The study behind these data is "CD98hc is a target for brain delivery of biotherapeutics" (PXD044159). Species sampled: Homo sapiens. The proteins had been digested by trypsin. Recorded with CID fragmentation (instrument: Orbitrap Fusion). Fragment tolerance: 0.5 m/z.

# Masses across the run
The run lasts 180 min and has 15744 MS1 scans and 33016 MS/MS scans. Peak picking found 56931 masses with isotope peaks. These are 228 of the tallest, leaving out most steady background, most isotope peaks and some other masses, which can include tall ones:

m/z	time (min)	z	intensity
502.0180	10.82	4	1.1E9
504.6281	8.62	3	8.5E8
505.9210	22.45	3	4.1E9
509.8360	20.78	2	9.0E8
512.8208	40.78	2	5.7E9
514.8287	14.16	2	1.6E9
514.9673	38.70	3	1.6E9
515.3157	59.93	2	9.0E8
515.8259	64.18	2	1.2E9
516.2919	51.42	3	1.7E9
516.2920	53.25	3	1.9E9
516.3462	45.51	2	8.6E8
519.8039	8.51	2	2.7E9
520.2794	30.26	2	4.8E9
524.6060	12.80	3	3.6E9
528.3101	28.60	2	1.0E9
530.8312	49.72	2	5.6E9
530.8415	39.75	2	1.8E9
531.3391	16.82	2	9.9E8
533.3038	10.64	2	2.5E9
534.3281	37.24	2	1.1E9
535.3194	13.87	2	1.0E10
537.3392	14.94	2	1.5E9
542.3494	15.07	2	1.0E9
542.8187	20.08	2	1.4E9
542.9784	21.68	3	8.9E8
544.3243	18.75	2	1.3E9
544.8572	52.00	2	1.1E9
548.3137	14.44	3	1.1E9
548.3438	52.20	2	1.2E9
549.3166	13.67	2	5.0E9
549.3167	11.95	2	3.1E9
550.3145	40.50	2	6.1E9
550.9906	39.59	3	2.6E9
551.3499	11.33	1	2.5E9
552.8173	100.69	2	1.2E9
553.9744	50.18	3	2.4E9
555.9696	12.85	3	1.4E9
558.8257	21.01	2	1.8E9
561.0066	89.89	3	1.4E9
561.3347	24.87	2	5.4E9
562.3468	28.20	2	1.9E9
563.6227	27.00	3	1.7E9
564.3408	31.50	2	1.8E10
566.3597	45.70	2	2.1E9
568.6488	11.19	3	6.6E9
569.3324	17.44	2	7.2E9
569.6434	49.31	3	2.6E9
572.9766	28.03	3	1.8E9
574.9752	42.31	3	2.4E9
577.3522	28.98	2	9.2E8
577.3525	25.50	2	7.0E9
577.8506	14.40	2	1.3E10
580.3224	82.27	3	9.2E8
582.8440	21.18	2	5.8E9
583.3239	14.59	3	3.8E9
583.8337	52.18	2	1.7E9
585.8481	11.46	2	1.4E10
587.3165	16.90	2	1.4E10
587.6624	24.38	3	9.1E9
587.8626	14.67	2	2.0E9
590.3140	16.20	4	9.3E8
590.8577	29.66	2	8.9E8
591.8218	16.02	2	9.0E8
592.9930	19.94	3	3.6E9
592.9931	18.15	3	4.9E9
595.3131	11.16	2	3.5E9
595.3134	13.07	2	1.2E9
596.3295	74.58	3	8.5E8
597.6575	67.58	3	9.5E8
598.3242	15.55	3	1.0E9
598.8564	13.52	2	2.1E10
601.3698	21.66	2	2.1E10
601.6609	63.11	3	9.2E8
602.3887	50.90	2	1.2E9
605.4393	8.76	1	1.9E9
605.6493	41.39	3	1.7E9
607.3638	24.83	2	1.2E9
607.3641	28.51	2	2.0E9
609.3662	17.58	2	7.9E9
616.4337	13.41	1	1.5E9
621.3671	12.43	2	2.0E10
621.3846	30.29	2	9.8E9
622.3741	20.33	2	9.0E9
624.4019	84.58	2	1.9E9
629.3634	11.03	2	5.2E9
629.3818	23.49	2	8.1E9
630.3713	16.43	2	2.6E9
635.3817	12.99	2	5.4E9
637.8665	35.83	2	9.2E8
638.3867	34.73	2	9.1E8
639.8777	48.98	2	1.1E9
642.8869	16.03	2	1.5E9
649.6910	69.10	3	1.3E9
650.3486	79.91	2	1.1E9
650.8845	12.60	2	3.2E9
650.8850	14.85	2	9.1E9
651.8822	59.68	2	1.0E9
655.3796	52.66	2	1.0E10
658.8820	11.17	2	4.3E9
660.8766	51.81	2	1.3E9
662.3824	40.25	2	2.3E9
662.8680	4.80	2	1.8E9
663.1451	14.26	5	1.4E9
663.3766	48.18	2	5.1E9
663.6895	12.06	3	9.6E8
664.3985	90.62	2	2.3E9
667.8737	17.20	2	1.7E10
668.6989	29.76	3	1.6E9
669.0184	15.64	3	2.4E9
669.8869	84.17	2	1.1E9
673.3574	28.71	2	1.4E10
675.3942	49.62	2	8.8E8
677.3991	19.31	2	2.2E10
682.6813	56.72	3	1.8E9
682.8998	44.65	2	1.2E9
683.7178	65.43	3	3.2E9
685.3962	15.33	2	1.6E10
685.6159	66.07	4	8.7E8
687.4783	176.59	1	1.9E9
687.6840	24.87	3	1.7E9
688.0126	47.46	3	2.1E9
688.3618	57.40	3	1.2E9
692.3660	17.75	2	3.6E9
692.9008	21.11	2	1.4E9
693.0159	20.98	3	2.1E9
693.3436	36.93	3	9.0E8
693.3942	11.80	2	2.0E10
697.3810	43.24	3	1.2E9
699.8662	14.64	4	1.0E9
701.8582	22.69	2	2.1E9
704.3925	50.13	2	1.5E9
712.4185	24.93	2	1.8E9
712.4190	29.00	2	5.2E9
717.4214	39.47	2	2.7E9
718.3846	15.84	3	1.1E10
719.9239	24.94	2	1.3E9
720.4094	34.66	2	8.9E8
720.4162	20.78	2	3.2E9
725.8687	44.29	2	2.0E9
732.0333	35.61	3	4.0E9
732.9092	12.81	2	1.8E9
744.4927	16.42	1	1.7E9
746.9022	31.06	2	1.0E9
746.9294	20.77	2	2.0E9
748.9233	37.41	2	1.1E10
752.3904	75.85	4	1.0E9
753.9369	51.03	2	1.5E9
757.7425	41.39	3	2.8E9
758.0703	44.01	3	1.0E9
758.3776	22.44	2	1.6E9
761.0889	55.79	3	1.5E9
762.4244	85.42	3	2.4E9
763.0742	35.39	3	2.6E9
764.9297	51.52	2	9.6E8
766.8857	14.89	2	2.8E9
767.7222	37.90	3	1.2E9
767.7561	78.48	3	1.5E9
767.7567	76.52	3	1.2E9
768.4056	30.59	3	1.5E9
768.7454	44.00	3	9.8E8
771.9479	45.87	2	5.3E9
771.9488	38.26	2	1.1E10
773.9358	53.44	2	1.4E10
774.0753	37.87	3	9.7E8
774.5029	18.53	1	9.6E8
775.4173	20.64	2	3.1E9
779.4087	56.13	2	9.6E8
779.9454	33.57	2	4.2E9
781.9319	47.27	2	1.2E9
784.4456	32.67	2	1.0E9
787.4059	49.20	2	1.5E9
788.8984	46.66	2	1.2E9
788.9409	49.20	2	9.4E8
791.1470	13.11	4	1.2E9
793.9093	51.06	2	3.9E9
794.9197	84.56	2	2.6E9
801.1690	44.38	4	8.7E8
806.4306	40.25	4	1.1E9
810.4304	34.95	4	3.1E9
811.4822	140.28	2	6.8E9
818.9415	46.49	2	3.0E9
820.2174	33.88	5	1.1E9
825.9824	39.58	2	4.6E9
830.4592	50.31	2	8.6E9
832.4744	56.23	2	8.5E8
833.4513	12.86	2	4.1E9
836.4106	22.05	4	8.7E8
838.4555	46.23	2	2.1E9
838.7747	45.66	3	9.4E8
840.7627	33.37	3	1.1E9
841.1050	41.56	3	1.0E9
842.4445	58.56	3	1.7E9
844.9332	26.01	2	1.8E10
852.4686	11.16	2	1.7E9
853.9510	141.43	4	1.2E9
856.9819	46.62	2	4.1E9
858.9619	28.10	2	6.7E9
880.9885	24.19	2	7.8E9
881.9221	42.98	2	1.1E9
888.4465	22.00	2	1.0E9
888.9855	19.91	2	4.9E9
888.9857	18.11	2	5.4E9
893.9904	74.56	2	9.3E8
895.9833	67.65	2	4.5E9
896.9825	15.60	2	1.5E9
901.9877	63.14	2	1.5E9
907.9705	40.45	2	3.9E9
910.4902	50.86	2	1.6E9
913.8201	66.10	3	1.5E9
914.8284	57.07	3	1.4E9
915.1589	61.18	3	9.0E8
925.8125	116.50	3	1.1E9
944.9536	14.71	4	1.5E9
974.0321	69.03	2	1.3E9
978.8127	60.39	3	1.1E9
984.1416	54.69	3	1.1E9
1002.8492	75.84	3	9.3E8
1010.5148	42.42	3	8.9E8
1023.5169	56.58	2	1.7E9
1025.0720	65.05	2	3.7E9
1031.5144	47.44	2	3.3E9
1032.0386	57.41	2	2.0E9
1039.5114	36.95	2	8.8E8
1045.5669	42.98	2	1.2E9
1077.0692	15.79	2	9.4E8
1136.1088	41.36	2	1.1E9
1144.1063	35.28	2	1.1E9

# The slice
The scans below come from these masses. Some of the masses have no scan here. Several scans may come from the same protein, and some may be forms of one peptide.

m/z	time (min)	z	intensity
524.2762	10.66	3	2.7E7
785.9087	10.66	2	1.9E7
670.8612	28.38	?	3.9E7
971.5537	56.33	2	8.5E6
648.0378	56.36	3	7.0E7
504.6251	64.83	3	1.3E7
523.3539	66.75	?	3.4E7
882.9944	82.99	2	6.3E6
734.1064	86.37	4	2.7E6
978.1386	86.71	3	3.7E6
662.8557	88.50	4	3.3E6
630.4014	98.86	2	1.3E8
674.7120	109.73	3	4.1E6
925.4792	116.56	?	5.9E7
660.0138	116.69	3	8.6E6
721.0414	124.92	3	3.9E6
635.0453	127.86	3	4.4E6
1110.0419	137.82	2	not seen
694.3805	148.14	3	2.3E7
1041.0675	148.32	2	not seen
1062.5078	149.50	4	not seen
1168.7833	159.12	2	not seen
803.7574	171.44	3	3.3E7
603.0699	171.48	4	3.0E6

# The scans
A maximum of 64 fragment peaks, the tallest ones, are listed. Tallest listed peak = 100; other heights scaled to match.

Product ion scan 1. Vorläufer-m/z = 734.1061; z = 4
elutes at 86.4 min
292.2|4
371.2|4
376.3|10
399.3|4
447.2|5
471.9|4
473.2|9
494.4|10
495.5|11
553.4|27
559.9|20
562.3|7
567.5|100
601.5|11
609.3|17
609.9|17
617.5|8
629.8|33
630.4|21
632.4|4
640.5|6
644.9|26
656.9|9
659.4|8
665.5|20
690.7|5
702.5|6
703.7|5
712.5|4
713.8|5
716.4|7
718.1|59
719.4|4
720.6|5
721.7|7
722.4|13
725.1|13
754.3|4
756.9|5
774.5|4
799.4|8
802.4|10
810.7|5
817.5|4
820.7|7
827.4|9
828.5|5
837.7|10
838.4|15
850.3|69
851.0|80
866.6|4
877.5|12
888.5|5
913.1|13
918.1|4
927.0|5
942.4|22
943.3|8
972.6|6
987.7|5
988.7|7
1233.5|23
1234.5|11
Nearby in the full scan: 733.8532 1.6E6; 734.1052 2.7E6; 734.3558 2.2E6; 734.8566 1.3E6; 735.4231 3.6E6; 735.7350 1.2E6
Labelled peaks: 376.3 is y1, 601.5 is y8^2+, 629.8 is y9^2+, 665.5 is y10^2+, 722.4 is y11^2+, 850.3 is y13^2+, 609.9 is y14^3+, 827.4 is b5, 942.4 is b6, 1233.5 is b8, 617.5 is b8^2+, 837.7 is b12^2+, 866.6 is b13^2+, 799.4 is a5, 567.5 is y13^3+ or b3, 828.5 is b5 iso1, 943.3 is b6 iso1, 1234.5 is b8 iso1
Proposed sequence: [TMT6plex]-SYSPYDYQPC[Carbamidomethyl]LAGPNQDFHSK[TMT6plex] with an M+1 precursor
ID confidence: 85%

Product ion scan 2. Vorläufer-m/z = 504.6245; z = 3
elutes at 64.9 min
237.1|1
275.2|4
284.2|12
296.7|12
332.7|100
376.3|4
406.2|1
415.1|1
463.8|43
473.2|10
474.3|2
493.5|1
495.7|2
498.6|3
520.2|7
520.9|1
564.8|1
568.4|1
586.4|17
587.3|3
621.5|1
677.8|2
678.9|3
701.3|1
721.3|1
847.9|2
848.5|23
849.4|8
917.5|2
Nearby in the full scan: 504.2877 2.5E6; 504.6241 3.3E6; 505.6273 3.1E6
Labelled peaks: 376.3 is y1, 473.2 is y2, 586.4 is y3, 848.5 is y5, 275.2 is b2^2+, 332.7 is b3^2+, 463.8 is b5^2+, 520.2 is b6^2+, 498.6 is precursor-H2O^3+, 474.3 is y2 iso1, 587.3 is y3 iso1, 849.4 is y5 iso1
Proposed sequence: [TMT6plex]-YRN[Deamidated]FDIPK[TMT6plex]
ID confidence: 98%

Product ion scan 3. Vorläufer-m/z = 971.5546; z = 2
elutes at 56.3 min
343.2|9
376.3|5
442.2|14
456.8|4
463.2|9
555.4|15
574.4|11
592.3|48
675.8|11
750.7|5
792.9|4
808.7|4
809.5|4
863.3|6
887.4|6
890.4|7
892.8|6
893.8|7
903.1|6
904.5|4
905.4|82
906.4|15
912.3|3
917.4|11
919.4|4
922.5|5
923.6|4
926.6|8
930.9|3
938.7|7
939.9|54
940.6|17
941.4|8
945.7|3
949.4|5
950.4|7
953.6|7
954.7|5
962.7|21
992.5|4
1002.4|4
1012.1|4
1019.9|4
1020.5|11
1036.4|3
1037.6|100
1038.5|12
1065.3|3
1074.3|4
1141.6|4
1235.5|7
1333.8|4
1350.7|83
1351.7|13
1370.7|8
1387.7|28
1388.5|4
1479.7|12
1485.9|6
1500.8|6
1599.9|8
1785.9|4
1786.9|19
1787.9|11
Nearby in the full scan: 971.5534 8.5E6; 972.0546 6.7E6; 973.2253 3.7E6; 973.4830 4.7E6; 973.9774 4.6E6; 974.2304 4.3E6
Labelled peaks: 376.3 is y1, 463.2 is y2, 592.3 is y3, 905.4 is y6, 1387.7 is y10, 1500.8 is y11, 1599.9 is y12, 343.2 is b1, 442.2 is b2, 555.4 is b3, 922.5 is b6, 1037.6 is b7, 1350.7 is b10, 675.8 is b10^2+, 1479.7 is b11, 574.4 is y3-H2O, 887.4 is y6-H2O, 1002.4 is y7-H2O, 1370.7 is y10-NH3, 904.5 is b6-H2O, 1020.5 is y7 or b7-NH3, 962.7 is precursor-H2O^2+, 906.4 is y6 iso1, 923.6 is b6 iso1, 1038.5 is b7 iso1, 1351.7 is b10 iso1, 1388.5 is y10 iso1
Proposed sequence: [TMT6plex]-LVIPNRDPTDESK[TMT6plex]
ID confidence: 99%

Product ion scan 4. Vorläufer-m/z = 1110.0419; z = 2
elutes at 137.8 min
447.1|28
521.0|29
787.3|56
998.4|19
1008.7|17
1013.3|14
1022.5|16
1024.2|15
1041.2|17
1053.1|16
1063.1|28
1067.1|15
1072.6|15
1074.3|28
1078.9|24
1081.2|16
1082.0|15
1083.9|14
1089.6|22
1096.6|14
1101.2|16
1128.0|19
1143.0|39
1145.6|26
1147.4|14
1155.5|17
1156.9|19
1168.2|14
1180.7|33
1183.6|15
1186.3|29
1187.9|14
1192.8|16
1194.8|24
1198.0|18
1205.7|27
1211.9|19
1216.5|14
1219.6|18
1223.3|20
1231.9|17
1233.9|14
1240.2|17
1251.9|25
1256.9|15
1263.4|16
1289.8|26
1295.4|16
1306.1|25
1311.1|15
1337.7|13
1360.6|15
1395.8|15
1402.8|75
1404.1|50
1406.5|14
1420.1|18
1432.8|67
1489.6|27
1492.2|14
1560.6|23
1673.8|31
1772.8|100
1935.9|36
Labelled peaks: 1432.8 is y13, 1772.8 is y16, 787.3 is b5, 998.4 is b7, 1145.6 is b8, 1402.8 is b11, 1489.6 is b12, 1560.6 is b13, 1673.8 is b14, 1935.9 is b16, 447.1 is y3 or b2, 1101.2 is precursor-H2O^2+
Proposed sequence: [TMT6plex]-GC[Carbamidomethyl]PNEPNFGSLSALVYQH
ID confidence: 99%

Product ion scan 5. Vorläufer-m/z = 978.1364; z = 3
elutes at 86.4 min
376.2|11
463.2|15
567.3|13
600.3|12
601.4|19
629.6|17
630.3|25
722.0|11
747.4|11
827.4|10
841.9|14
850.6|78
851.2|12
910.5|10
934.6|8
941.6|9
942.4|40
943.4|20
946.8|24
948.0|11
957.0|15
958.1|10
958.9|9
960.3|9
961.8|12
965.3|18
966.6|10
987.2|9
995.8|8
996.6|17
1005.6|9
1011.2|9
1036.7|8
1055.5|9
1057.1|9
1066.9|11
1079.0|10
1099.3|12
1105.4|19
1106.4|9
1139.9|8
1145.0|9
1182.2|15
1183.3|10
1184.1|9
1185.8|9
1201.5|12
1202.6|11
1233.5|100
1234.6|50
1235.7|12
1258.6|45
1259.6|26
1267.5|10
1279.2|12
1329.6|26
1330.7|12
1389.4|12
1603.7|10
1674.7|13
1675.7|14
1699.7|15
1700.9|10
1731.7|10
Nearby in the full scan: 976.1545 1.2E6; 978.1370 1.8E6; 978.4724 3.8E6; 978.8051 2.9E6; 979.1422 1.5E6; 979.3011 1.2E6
Labelled peaks: 376.2 is y1, 463.2 is y2, 600.3 is y3, 747.4 is y4, 1201.5 is y8, 601.4 is y8^2+, 1258.6 is y9, 1329.6 is y10, 722.0 is y11^2+, 1699.7 is y13, 850.6 is y13^2+, 995.8 is y15^2+, 567.3 is b3, 827.4 is b5, 942.4 is b6, 1105.4 is b7, 1233.5 is b8, 1603.7 is b11, 1674.7 is b12, 1731.7 is b13, 1279.2 is b20^2+, 943.4 is b6 iso1, 1106.4 is b7 iso1, 1202.6 is y8 iso1, 1234.6 is b8 iso1, 1259.6 is y9 iso1, 1675.7 is b12 iso1, 1700.9 is y13 iso1
Proposed sequence: [TMT6plex]-SYSPYDYQPC[Carbamidomethyl]LAGPNQDFHSK[TMT6plex]
ID confidence: 99%

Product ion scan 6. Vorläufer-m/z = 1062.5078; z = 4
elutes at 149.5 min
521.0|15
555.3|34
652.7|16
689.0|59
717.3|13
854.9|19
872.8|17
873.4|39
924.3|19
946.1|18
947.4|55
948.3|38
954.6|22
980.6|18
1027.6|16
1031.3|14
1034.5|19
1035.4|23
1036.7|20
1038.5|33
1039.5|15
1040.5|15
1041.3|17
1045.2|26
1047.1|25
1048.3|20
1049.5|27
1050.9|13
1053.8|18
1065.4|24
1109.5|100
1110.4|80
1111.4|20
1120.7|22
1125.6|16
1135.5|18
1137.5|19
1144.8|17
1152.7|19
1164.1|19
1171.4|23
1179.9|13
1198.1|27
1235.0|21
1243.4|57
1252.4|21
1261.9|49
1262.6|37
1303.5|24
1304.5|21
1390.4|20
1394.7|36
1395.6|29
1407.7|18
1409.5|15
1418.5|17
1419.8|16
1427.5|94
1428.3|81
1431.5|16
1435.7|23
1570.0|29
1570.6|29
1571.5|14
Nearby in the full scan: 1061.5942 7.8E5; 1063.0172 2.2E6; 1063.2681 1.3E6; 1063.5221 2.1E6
Labelled peaks: 947.4 is y9, 1034.5 is y10, 1135.5 is y11, 1303.5 is y13, 954.6 is y19^2+, 1261.9 is y25^2+, 1427.5 is y28^2+, 1570.0 is y31^2+, 1038.5 is b8, 1109.5 is b9, 555.3 is b9^2+, 1394.7 is b12, 948.3 is y9 iso1, 1039.5 is b8 iso1, 1110.4 is b9 iso1, 1304.5 is y13 iso1, 1395.6 is b12 iso1
Proposed sequence: [TMT6plex]-QSSASGYQAPSTPSFPVSPAYYPGLSSPATSPSPDSAAFR
ID confidence: 90%

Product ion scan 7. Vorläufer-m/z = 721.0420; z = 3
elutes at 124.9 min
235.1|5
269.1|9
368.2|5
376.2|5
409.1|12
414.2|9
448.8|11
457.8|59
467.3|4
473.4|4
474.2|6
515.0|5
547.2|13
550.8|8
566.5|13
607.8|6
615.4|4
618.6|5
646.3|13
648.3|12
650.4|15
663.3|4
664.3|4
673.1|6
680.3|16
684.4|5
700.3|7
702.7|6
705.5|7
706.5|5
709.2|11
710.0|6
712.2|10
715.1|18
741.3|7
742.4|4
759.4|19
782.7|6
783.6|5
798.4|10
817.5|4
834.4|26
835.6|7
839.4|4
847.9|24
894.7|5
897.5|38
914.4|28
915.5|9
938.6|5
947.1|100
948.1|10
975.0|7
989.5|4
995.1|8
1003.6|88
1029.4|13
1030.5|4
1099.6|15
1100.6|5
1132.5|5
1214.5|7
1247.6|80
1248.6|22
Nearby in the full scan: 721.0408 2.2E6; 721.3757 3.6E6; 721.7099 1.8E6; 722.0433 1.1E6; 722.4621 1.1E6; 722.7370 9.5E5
Labelled peaks: 269.1 is y2, 368.2 is y3, 467.3 is y4, 680.3 is y6, 817.5 is y7, 914.4 is y8, 457.8 is y8^2+, 1029.4 is y9, 550.8 is y10^2+, 1214.5 is y11, 607.8 is y11^2+, 547.2 is b3, 648.3 is b4, 834.4 is b5, 1132.5 is b8, 566.5 is b8^2+, 1247.6 is b9, 741.3 is b11^2+, 798.4 is b12^2+, 847.9 is b13^2+, 897.5 is b14^2+, 947.1 is b15^2+, 1003.6 is b16^2+, 663.3 is y6-NH3, 414.2 is b2-H2O, 715.1 is precursor-H2O^3+, 915.5 is y8 iso1, 1030.5 is y9 iso1, 1248.6 is b9 iso1
Proposed sequence: [TMT6plex]-AMDTWLNADPHNVVVLH
ID confidence: 99%

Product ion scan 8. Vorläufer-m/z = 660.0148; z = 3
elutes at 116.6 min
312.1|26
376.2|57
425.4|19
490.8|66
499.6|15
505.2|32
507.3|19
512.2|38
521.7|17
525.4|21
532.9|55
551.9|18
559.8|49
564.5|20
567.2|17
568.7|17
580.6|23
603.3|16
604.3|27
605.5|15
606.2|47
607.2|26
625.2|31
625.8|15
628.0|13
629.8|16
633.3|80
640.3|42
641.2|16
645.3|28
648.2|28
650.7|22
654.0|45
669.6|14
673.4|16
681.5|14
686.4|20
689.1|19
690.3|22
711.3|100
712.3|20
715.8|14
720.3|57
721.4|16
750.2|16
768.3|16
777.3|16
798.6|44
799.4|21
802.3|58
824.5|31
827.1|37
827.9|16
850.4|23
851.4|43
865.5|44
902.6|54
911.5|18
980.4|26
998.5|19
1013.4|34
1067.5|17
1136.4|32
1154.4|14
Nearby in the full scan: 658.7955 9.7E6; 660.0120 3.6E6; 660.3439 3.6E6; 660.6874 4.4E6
Labelled peaks: 312.1 is y2, 425.4 is y3, 512.2 is y4, 640.3 is y5, 711.3 is y6, 824.5 is y7, 911.5 is y8, 998.5 is y9, 564.5 is y10^2+, 629.8 is y11^2+, 686.4 is y12^2+, 720.3 is b4, 851.4 is b5, 980.4 is b6, 1067.5 is b7, 777.3 is b12^2+, 902.6 is b14^2+, 525.4 is b7-H2O^2+, 568.7 is b8-H2O^2+, 654.0 is precursor-H2O^3+, 641.2 is y5 iso1, 712.3 is y6 iso1, 721.4 is b4 iso1
Proposed sequence: [TMT6plex]-YVDLMESSIAQSIHR
ID confidence: 99%

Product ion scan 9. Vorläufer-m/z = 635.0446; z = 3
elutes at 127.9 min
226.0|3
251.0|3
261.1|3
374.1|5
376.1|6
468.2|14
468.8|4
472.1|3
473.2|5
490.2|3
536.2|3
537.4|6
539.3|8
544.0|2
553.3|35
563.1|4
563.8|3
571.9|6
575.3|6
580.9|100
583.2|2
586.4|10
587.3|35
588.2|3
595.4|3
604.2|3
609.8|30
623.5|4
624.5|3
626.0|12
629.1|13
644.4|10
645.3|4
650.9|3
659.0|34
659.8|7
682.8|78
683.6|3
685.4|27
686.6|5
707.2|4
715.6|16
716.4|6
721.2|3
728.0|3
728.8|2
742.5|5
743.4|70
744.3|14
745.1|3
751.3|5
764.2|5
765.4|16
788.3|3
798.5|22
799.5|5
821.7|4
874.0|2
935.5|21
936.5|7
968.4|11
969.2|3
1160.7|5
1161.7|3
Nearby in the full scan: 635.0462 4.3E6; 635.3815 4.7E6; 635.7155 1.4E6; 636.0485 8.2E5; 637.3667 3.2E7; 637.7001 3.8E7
Labelled peaks: 376.1 is y1, 537.4 is y5^2+, 659.0 is y8^2+, 715.6 is y9^2+, 587.3 is b3, 629.1 is precursor-H2O^3+
Proposed sequence: [TMT6plex]-FPIEGGQK[TMT6plex]DPK[TMT6plex]
ID confidence: 90%

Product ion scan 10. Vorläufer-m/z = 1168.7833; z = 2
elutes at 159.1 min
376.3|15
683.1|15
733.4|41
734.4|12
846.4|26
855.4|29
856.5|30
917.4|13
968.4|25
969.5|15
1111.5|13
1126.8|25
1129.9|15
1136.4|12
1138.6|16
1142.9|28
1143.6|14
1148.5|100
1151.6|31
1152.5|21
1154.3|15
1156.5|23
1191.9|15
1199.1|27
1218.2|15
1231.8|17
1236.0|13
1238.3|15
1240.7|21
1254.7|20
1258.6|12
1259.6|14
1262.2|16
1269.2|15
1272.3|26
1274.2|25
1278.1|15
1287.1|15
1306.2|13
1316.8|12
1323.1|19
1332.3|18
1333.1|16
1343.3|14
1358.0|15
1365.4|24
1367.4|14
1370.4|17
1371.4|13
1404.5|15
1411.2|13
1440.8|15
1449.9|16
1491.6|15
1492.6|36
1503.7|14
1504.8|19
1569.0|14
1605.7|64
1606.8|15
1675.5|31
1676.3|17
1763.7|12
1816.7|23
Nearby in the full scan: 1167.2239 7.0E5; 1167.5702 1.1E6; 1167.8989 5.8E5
Labelled peaks: no assignments
Proposed sequence: none found

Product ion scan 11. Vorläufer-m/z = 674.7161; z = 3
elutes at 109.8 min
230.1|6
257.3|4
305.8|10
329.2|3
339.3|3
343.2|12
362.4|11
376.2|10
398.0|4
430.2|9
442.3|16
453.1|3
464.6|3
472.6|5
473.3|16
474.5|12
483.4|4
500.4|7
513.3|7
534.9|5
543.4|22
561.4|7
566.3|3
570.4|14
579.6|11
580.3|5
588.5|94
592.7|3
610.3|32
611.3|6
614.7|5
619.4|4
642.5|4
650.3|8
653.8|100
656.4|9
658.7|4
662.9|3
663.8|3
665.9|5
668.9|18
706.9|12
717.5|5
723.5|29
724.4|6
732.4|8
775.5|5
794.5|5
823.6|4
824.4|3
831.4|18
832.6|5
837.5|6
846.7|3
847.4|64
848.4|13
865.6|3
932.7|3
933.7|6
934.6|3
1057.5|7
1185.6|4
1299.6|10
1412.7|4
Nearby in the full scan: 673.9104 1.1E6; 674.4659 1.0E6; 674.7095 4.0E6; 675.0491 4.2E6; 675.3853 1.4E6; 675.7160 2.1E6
Labelled peaks: 376.2 is y1, 513.3 is y2, 257.3 is y2^2+, 723.5 is y4, 362.4 is y4^2+, 794.5 is y5, 865.6 is y6, 717.5 is y12^2+, 500.4 is b7^2+, 579.6 is b9^2+, 614.7 is b10^2+, 1299.6 is b11, 650.3 is b11^2+, 847.4 is y6-H2O, 534.9 is b8-H2O^2+, 570.4 is b9-H2O^2+, 561.4 is a3, 831.4 is b5 or y14^2+, 668.9 is precursor-H2O^3+, 724.4 is y4 iso1, 848.4 is y6-H2O iso1
Proposed sequence: [TMT6plex]-MLDLEPASAAAPLHK[TMT6plex]
ID confidence: 60%
Other possibilities: [TMT6plex]-MLDLEPASAAALPHK[TMT6plex] (prob. 30%)
Two adjacent residues could be the other way round.

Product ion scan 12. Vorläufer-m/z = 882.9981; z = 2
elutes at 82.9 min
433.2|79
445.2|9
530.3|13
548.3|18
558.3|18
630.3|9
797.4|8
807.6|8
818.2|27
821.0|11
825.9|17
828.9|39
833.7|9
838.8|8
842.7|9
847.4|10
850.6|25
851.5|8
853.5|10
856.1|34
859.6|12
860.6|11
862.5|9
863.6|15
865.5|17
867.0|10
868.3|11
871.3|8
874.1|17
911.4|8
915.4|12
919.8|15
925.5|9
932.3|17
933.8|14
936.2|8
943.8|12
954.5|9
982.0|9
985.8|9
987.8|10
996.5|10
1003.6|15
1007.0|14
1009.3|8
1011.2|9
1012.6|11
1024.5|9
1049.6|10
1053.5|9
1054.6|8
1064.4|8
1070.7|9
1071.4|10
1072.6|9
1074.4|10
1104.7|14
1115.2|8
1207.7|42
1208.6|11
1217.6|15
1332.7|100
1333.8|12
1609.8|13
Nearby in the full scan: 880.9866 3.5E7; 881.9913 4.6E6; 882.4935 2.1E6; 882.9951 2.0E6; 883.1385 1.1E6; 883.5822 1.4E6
Labelled peaks: 433.2 is y2, 548.3 is y3, 996.5 is y7, 1207.7 is y9, 445.2 is b3, 558.3 is b4, 1003.6 is b8, 1104.7 is b9, 1217.6 is b10, 1332.7 is b11, 915.4 is b7-NH3, 530.3 is a4 or y3-H2O, 874.1 is precursor-H2O^2+, 1208.6 is y9 iso1, 1333.8 is b11 iso1
Proposed sequence: [TMT6plex]-AGSLPNYATIN[Deamidated]GK[TMT6plex]
ID confidence: 99%

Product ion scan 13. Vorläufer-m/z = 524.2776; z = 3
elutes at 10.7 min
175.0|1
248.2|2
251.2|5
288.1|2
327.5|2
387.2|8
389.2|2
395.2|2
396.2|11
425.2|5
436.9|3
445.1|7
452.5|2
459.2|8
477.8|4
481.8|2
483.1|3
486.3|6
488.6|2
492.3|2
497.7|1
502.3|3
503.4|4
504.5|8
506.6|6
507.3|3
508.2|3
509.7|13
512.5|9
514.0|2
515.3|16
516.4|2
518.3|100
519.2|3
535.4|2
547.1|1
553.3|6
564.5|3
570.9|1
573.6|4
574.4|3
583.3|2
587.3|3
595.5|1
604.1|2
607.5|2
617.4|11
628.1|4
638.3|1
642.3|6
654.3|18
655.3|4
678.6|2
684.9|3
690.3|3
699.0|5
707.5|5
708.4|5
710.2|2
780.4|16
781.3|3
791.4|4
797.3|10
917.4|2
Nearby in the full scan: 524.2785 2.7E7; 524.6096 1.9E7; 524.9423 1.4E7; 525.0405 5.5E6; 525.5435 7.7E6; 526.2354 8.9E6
Labelled peaks: 288.1 is y2, 425.2 is y3, 553.3 is y4, 654.3 is y5, 791.4 is y6, 396.2 is y6^2+, 477.8 is y7^2+, 486.3 is b3, 617.4 is b4, 780.4 is b5, 459.2 is b6^2+, 509.7 is b7^2+, 642.3 is b9^2+, 699.0 is b10^2+, 518.3 is precursor-H2O^3+, 655.3 is y5 iso1, 781.3 is b5 iso1
Proposed sequence: [TMT6plex]-QGAMYHTQHLR
ID confidence: 99%

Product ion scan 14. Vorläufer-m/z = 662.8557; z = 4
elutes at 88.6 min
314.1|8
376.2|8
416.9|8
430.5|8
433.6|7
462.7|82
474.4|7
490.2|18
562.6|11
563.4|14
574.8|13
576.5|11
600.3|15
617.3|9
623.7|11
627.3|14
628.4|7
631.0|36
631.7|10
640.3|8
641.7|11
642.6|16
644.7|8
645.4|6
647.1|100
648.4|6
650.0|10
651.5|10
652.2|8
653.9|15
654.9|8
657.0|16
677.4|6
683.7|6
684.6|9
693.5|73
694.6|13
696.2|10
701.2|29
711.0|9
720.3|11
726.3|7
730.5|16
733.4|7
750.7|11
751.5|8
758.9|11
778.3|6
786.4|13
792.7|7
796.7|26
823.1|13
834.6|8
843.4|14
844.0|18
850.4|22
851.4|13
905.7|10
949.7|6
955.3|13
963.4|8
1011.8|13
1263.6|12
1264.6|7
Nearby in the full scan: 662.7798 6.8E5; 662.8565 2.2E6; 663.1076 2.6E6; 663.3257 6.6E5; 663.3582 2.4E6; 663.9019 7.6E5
Labelled peaks: 376.2 is y1, 490.2 is y2, 627.3 is y3, 314.1 is y3^2+, 576.5 is y8^2+, 430.5 is y9^3+, 693.5 is y10^2+, 462.7 is y10^3+, 786.4 is y12^2+, 843.4 is y13^2+, 600.3 is y14^3+, 696.2 is y16^3+, 563.4 is b3, 850.4 is b5, 963.4 is b6, 1263.6 is b9, 905.7 is b14^2+, 955.3 is b15^2+, 1011.8 is b16^2+, 834.6 is y13-H2O^2+, 628.4 is y3 iso1, 851.4 is b5 iso1, 1264.6 is b9 iso1
Proposed sequence: [TMT6plex]-AM[Oxidation]DTWLNADPHNVVVLHNK[TMT6plex]
ID confidence: 98%

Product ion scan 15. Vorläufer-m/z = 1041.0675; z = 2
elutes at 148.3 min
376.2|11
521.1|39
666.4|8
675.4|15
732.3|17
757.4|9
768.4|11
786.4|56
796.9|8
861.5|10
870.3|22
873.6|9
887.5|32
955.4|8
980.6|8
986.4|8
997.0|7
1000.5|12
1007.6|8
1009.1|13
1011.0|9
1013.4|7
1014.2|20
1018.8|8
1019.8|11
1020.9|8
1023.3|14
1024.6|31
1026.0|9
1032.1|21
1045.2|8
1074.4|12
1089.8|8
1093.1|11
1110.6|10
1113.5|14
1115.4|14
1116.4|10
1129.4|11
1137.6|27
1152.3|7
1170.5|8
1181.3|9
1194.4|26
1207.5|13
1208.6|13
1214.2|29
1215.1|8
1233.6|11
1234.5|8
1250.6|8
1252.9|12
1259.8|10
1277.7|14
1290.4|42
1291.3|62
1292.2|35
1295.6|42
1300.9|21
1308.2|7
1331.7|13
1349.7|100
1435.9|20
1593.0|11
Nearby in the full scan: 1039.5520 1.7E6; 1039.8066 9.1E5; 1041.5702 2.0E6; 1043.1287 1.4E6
Labelled peaks: 376.2 is y1, 786.4 is y5, 887.5 is y6, 1024.6 is y7, 1137.6 is y8, 1349.7 is y10, 675.4 is y10^2+, 796.9 is y12^2+, 732.3 is b6, 1194.4 is b10, 1295.6 is b11, 1007.6 is y7-NH3, 1331.7 is y10-H2O, 666.4 is y10-H2O^2+, 861.5 is y13-H2O^2+, 1277.7 is b11-H2O, 768.4 is y5-H2O or y11^2+, 870.3 is y13^2+ or y6-NH3, 1032.1 is precursor-H2O^2+
Proposed sequence: VLEFGWPDLHTPALEK[TMT6plex]
ID confidence: 99%

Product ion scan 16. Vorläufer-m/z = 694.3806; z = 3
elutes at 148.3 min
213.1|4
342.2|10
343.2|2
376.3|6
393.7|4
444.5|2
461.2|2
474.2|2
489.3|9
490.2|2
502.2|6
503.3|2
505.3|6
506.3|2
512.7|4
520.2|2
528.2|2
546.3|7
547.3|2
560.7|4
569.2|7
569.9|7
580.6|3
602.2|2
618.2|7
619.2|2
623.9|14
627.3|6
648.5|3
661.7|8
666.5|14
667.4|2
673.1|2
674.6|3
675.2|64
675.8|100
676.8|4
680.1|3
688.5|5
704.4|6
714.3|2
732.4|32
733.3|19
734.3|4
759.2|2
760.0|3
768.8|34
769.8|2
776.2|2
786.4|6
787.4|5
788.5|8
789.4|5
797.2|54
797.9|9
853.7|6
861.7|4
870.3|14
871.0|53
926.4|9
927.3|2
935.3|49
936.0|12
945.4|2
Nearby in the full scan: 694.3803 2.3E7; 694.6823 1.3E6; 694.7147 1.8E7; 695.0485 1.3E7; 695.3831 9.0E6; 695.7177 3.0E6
Same neutral mass as scan 15, at another charge and at about the same time. The peaks in common include that scan's y1, y5, y10^2+ and y12^2+.
Labelled peaks: 376.3 is y1, 505.3 is y2, 786.4 is y5, 675.8 is y10^2+, 768.8 is y11^2+, 797.2 is y12^2+, 870.3 is y13^2+, 935.3 is y14^2+, 623.9 is y14^3+, 213.1 is b2, 342.2 is b3, 489.3 is b4, 546.3 is b5, 666.5 is y10-H2O^2+, 732.4 is b6 or b13^2+, 490.2 is b4 iso1, 506.3 is y2 iso1, 547.3 is b5 iso1
Proposed sequence: VLEFGWPDLHTPALEK[TMT6plex]
ID confidence: 99%

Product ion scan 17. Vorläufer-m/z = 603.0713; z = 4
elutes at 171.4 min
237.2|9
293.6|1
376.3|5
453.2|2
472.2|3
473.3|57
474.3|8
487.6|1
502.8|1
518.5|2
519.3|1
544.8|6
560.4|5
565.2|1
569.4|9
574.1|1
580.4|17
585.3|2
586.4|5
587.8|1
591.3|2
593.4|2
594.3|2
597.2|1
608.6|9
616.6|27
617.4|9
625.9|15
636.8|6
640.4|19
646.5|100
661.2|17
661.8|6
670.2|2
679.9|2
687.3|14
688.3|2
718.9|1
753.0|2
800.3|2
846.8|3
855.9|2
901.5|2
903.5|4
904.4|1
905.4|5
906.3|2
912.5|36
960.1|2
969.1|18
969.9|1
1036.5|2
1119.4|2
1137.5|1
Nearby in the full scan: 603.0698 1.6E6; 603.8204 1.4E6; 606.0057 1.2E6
Labelled peaks: 376.3 is y1, 473.3 is y2, 237.2 is y2^2+, 586.4 is y3, 544.8 is y7^2+, 580.4 is y8^2+, 636.8 is y9^2+, 687.3 is y10^2+, 753.0 is y11^2+, 905.4 is b6, 625.9 is b9^2+, 661.2 is b10^2+, 912.5 is b14^2+, 969.1 is b15^2+, 472.2 is b2-H2O, 560.4 is b8-H2O^2+, 616.6 is b9-H2O^2+, 846.8 is b13-H2O^2+, 569.4 is b8^2+ or y3-NH3, 474.3 is y2 iso1, 906.3 is b6 iso1
Proposed sequence: [TMT6plex]-FLDGNEMTLADC[Carbamidomethyl]NLLPK[TMT6plex]
ID confidence: 99%

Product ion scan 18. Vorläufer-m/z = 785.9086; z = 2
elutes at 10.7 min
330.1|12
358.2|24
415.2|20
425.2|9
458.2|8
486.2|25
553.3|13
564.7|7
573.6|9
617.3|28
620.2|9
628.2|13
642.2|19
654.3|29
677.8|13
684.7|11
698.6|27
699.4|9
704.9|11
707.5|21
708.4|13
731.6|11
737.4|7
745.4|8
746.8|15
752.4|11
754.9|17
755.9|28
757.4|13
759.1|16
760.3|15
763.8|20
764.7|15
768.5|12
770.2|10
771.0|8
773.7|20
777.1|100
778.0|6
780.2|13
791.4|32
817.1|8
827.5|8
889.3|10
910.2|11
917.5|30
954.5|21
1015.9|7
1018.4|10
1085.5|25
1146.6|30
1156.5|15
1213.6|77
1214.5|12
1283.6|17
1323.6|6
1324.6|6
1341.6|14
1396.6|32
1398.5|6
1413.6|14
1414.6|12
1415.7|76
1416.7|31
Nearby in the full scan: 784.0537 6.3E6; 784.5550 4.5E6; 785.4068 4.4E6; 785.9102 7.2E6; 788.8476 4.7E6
Same neutral mass as scan 13, in a different charge state and at about the same time. The peaks in common include scan 13's b3, b4, b5, b9^2+, y3, y4, y5 and y6.
Labelled peaks: 425.2 is y3, 553.3 is y4, 654.3 is y5, 791.4 is y6, 954.5 is y7, 1085.5 is y8, 1156.5 is y9, 1213.6 is y10, 358.2 is b1, 415.2 is b2, 486.2 is b3, 617.3 is b4, 780.2 is b5, 917.5 is b6, 1018.4 is b7, 1146.6 is b8, 1283.6 is b9, 642.2 is b9^2+, 1396.6 is b10, 564.7 is b8-H2O^2+, 330.1 is a1, 458.2 is a3, 777.1 is precursor-H2O^2+, 1214.5 is y10 iso1
Proposed sequence: [TMT6plex]-QGAMYHTQHLR
ID confidence: 99%

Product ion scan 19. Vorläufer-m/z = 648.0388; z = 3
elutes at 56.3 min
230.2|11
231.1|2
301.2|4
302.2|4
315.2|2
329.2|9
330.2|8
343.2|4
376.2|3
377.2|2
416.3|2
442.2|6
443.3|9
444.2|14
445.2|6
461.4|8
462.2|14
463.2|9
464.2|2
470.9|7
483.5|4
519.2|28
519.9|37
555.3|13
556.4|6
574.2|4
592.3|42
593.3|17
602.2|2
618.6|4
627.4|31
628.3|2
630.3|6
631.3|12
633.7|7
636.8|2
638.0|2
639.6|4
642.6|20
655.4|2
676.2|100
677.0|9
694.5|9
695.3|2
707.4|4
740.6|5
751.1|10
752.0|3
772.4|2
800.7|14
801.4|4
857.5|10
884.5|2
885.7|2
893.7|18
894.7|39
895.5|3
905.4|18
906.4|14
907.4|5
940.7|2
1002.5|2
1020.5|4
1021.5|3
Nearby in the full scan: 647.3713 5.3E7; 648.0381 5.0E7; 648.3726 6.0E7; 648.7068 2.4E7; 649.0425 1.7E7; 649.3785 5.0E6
The same neutral mass as scan 3, at another charge and at about the same time. Shared peaks include scan 3's b1, b2, b3, b10^2+, y1, y3 and y6.
Labelled peaks: 376.2 is y1, 592.3 is y3, 707.4 is y4, 905.4 is y6, 1020.5 is y7, 694.5 is y10^2+, 751.1 is y11^2+, 800.7 is y12^2+, 343.2 is b1, 442.2 is b2, 555.3 is b3, 462.2 is b6^2+, 519.2 is b7^2+, 618.6 is b9^2+, 676.2 is b10^2+, 740.6 is b11^2+, 574.2 is y3-H2O, 444.2 is y6-H2O^2+, 315.2 is a1, 556.4 is b3 iso1, 593.3 is y3 iso1, 1021.5 is y7 iso1
Proposed sequence: [TMT6plex]-LVIPNRDPTDESK[TMT6plex]
ID confidence: 99%

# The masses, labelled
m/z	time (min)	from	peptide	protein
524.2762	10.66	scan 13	[TMT6plex]-QGAMYHTQHLR	TNS1
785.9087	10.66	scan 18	[TMT6plex]-QGAMYHTQHLR	TNS1
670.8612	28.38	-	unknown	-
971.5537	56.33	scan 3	[TMT6plex]-LVIPNRDPTDESK[TMT6plex]	TNS1
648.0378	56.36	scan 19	[TMT6plex]-LVIPNRDPTDESK[TMT6plex]	TNS1
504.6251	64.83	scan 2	[TMT6plex]-YRN[Deamidated]FDIPK[TMT6plex]	CLIC4
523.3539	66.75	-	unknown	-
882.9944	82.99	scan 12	[TMT6plex]-AGSLPNYATIN[Deamidated]GK[TMT6plex]	TNS1
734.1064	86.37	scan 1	[TMT6plex]-SYSPYDYQPC[Carbamidomethyl]LAGPNQDFHSK[TMT6plex] with an M+1 precursor	TNS1
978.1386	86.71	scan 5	[TMT6plex]-SYSPYDYQPC[Carbamidomethyl]LAGPNQDFHSK[TMT6plex]	TNS1
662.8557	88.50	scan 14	[TMT6plex]-AM[Oxidation]DTWLNADPHNVVVLHNK[TMT6plex]	TNS1
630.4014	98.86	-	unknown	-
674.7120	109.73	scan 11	[TMT6plex]-MLDLEPASAAAPLHK[TMT6plex] (uncertain)	TNS1, if the peptide is right
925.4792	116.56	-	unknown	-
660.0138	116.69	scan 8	[TMT6plex]-YVDLMESSIAQSIHR	CADPS (or a close relative)
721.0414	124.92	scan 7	[TMT6plex]-AMDTWLNADPHNVVVLH	TNS1
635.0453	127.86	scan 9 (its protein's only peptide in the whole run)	[TMT6plex]-FPIEGGQK[TMT6plex]DPK[TMT6plex]	SH3PXD2A (rests on one peptide)
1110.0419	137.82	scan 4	[TMT6plex]-GC[Carbamidomethyl]PNEPNFGSLSALVYQH	TNS1
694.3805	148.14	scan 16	VLEFGWPDLHTPALEK[TMT6plex]	TNS1
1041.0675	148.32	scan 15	VLEFGWPDLHTPALEK[TMT6plex]	TNS1
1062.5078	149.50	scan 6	[TMT6plex]-QSSASGYQAPSTPSFPVSPAYYPGLSSPATSPSPDSAAFR	TNS1
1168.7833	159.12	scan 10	unknown	-
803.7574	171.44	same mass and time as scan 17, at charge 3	[TMT6plex]-FLDGNEMTLADC[Carbamidomethyl]NLLPK[TMT6plex]	CLIC4
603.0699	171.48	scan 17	[TMT6plex]-FLDGNEMTLADC[Carbamidomethyl]NLLPK[TMT6plex]	CLIC4

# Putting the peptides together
- Scans 1, 3, 4, 5, 6, 7, 12, 13, 14, 15, 16, 18 and 19: 9 peptides of Tensin-1 (TNS1, Q9HBL0). These scans cover residues 199-214, 221-239, 579-589, 917-937, 1443-1482, 1502-1514, 1644-1661 and 1672-1684 of its 1839 residues. Scan 11 may belong here too.
- Scans 2 and 17: 2 peptides of Chloride intracellular channel protein 4 (CLIC4, Q9Y696). These scans cover residues 178-194 and 205-212 of its 253 residues.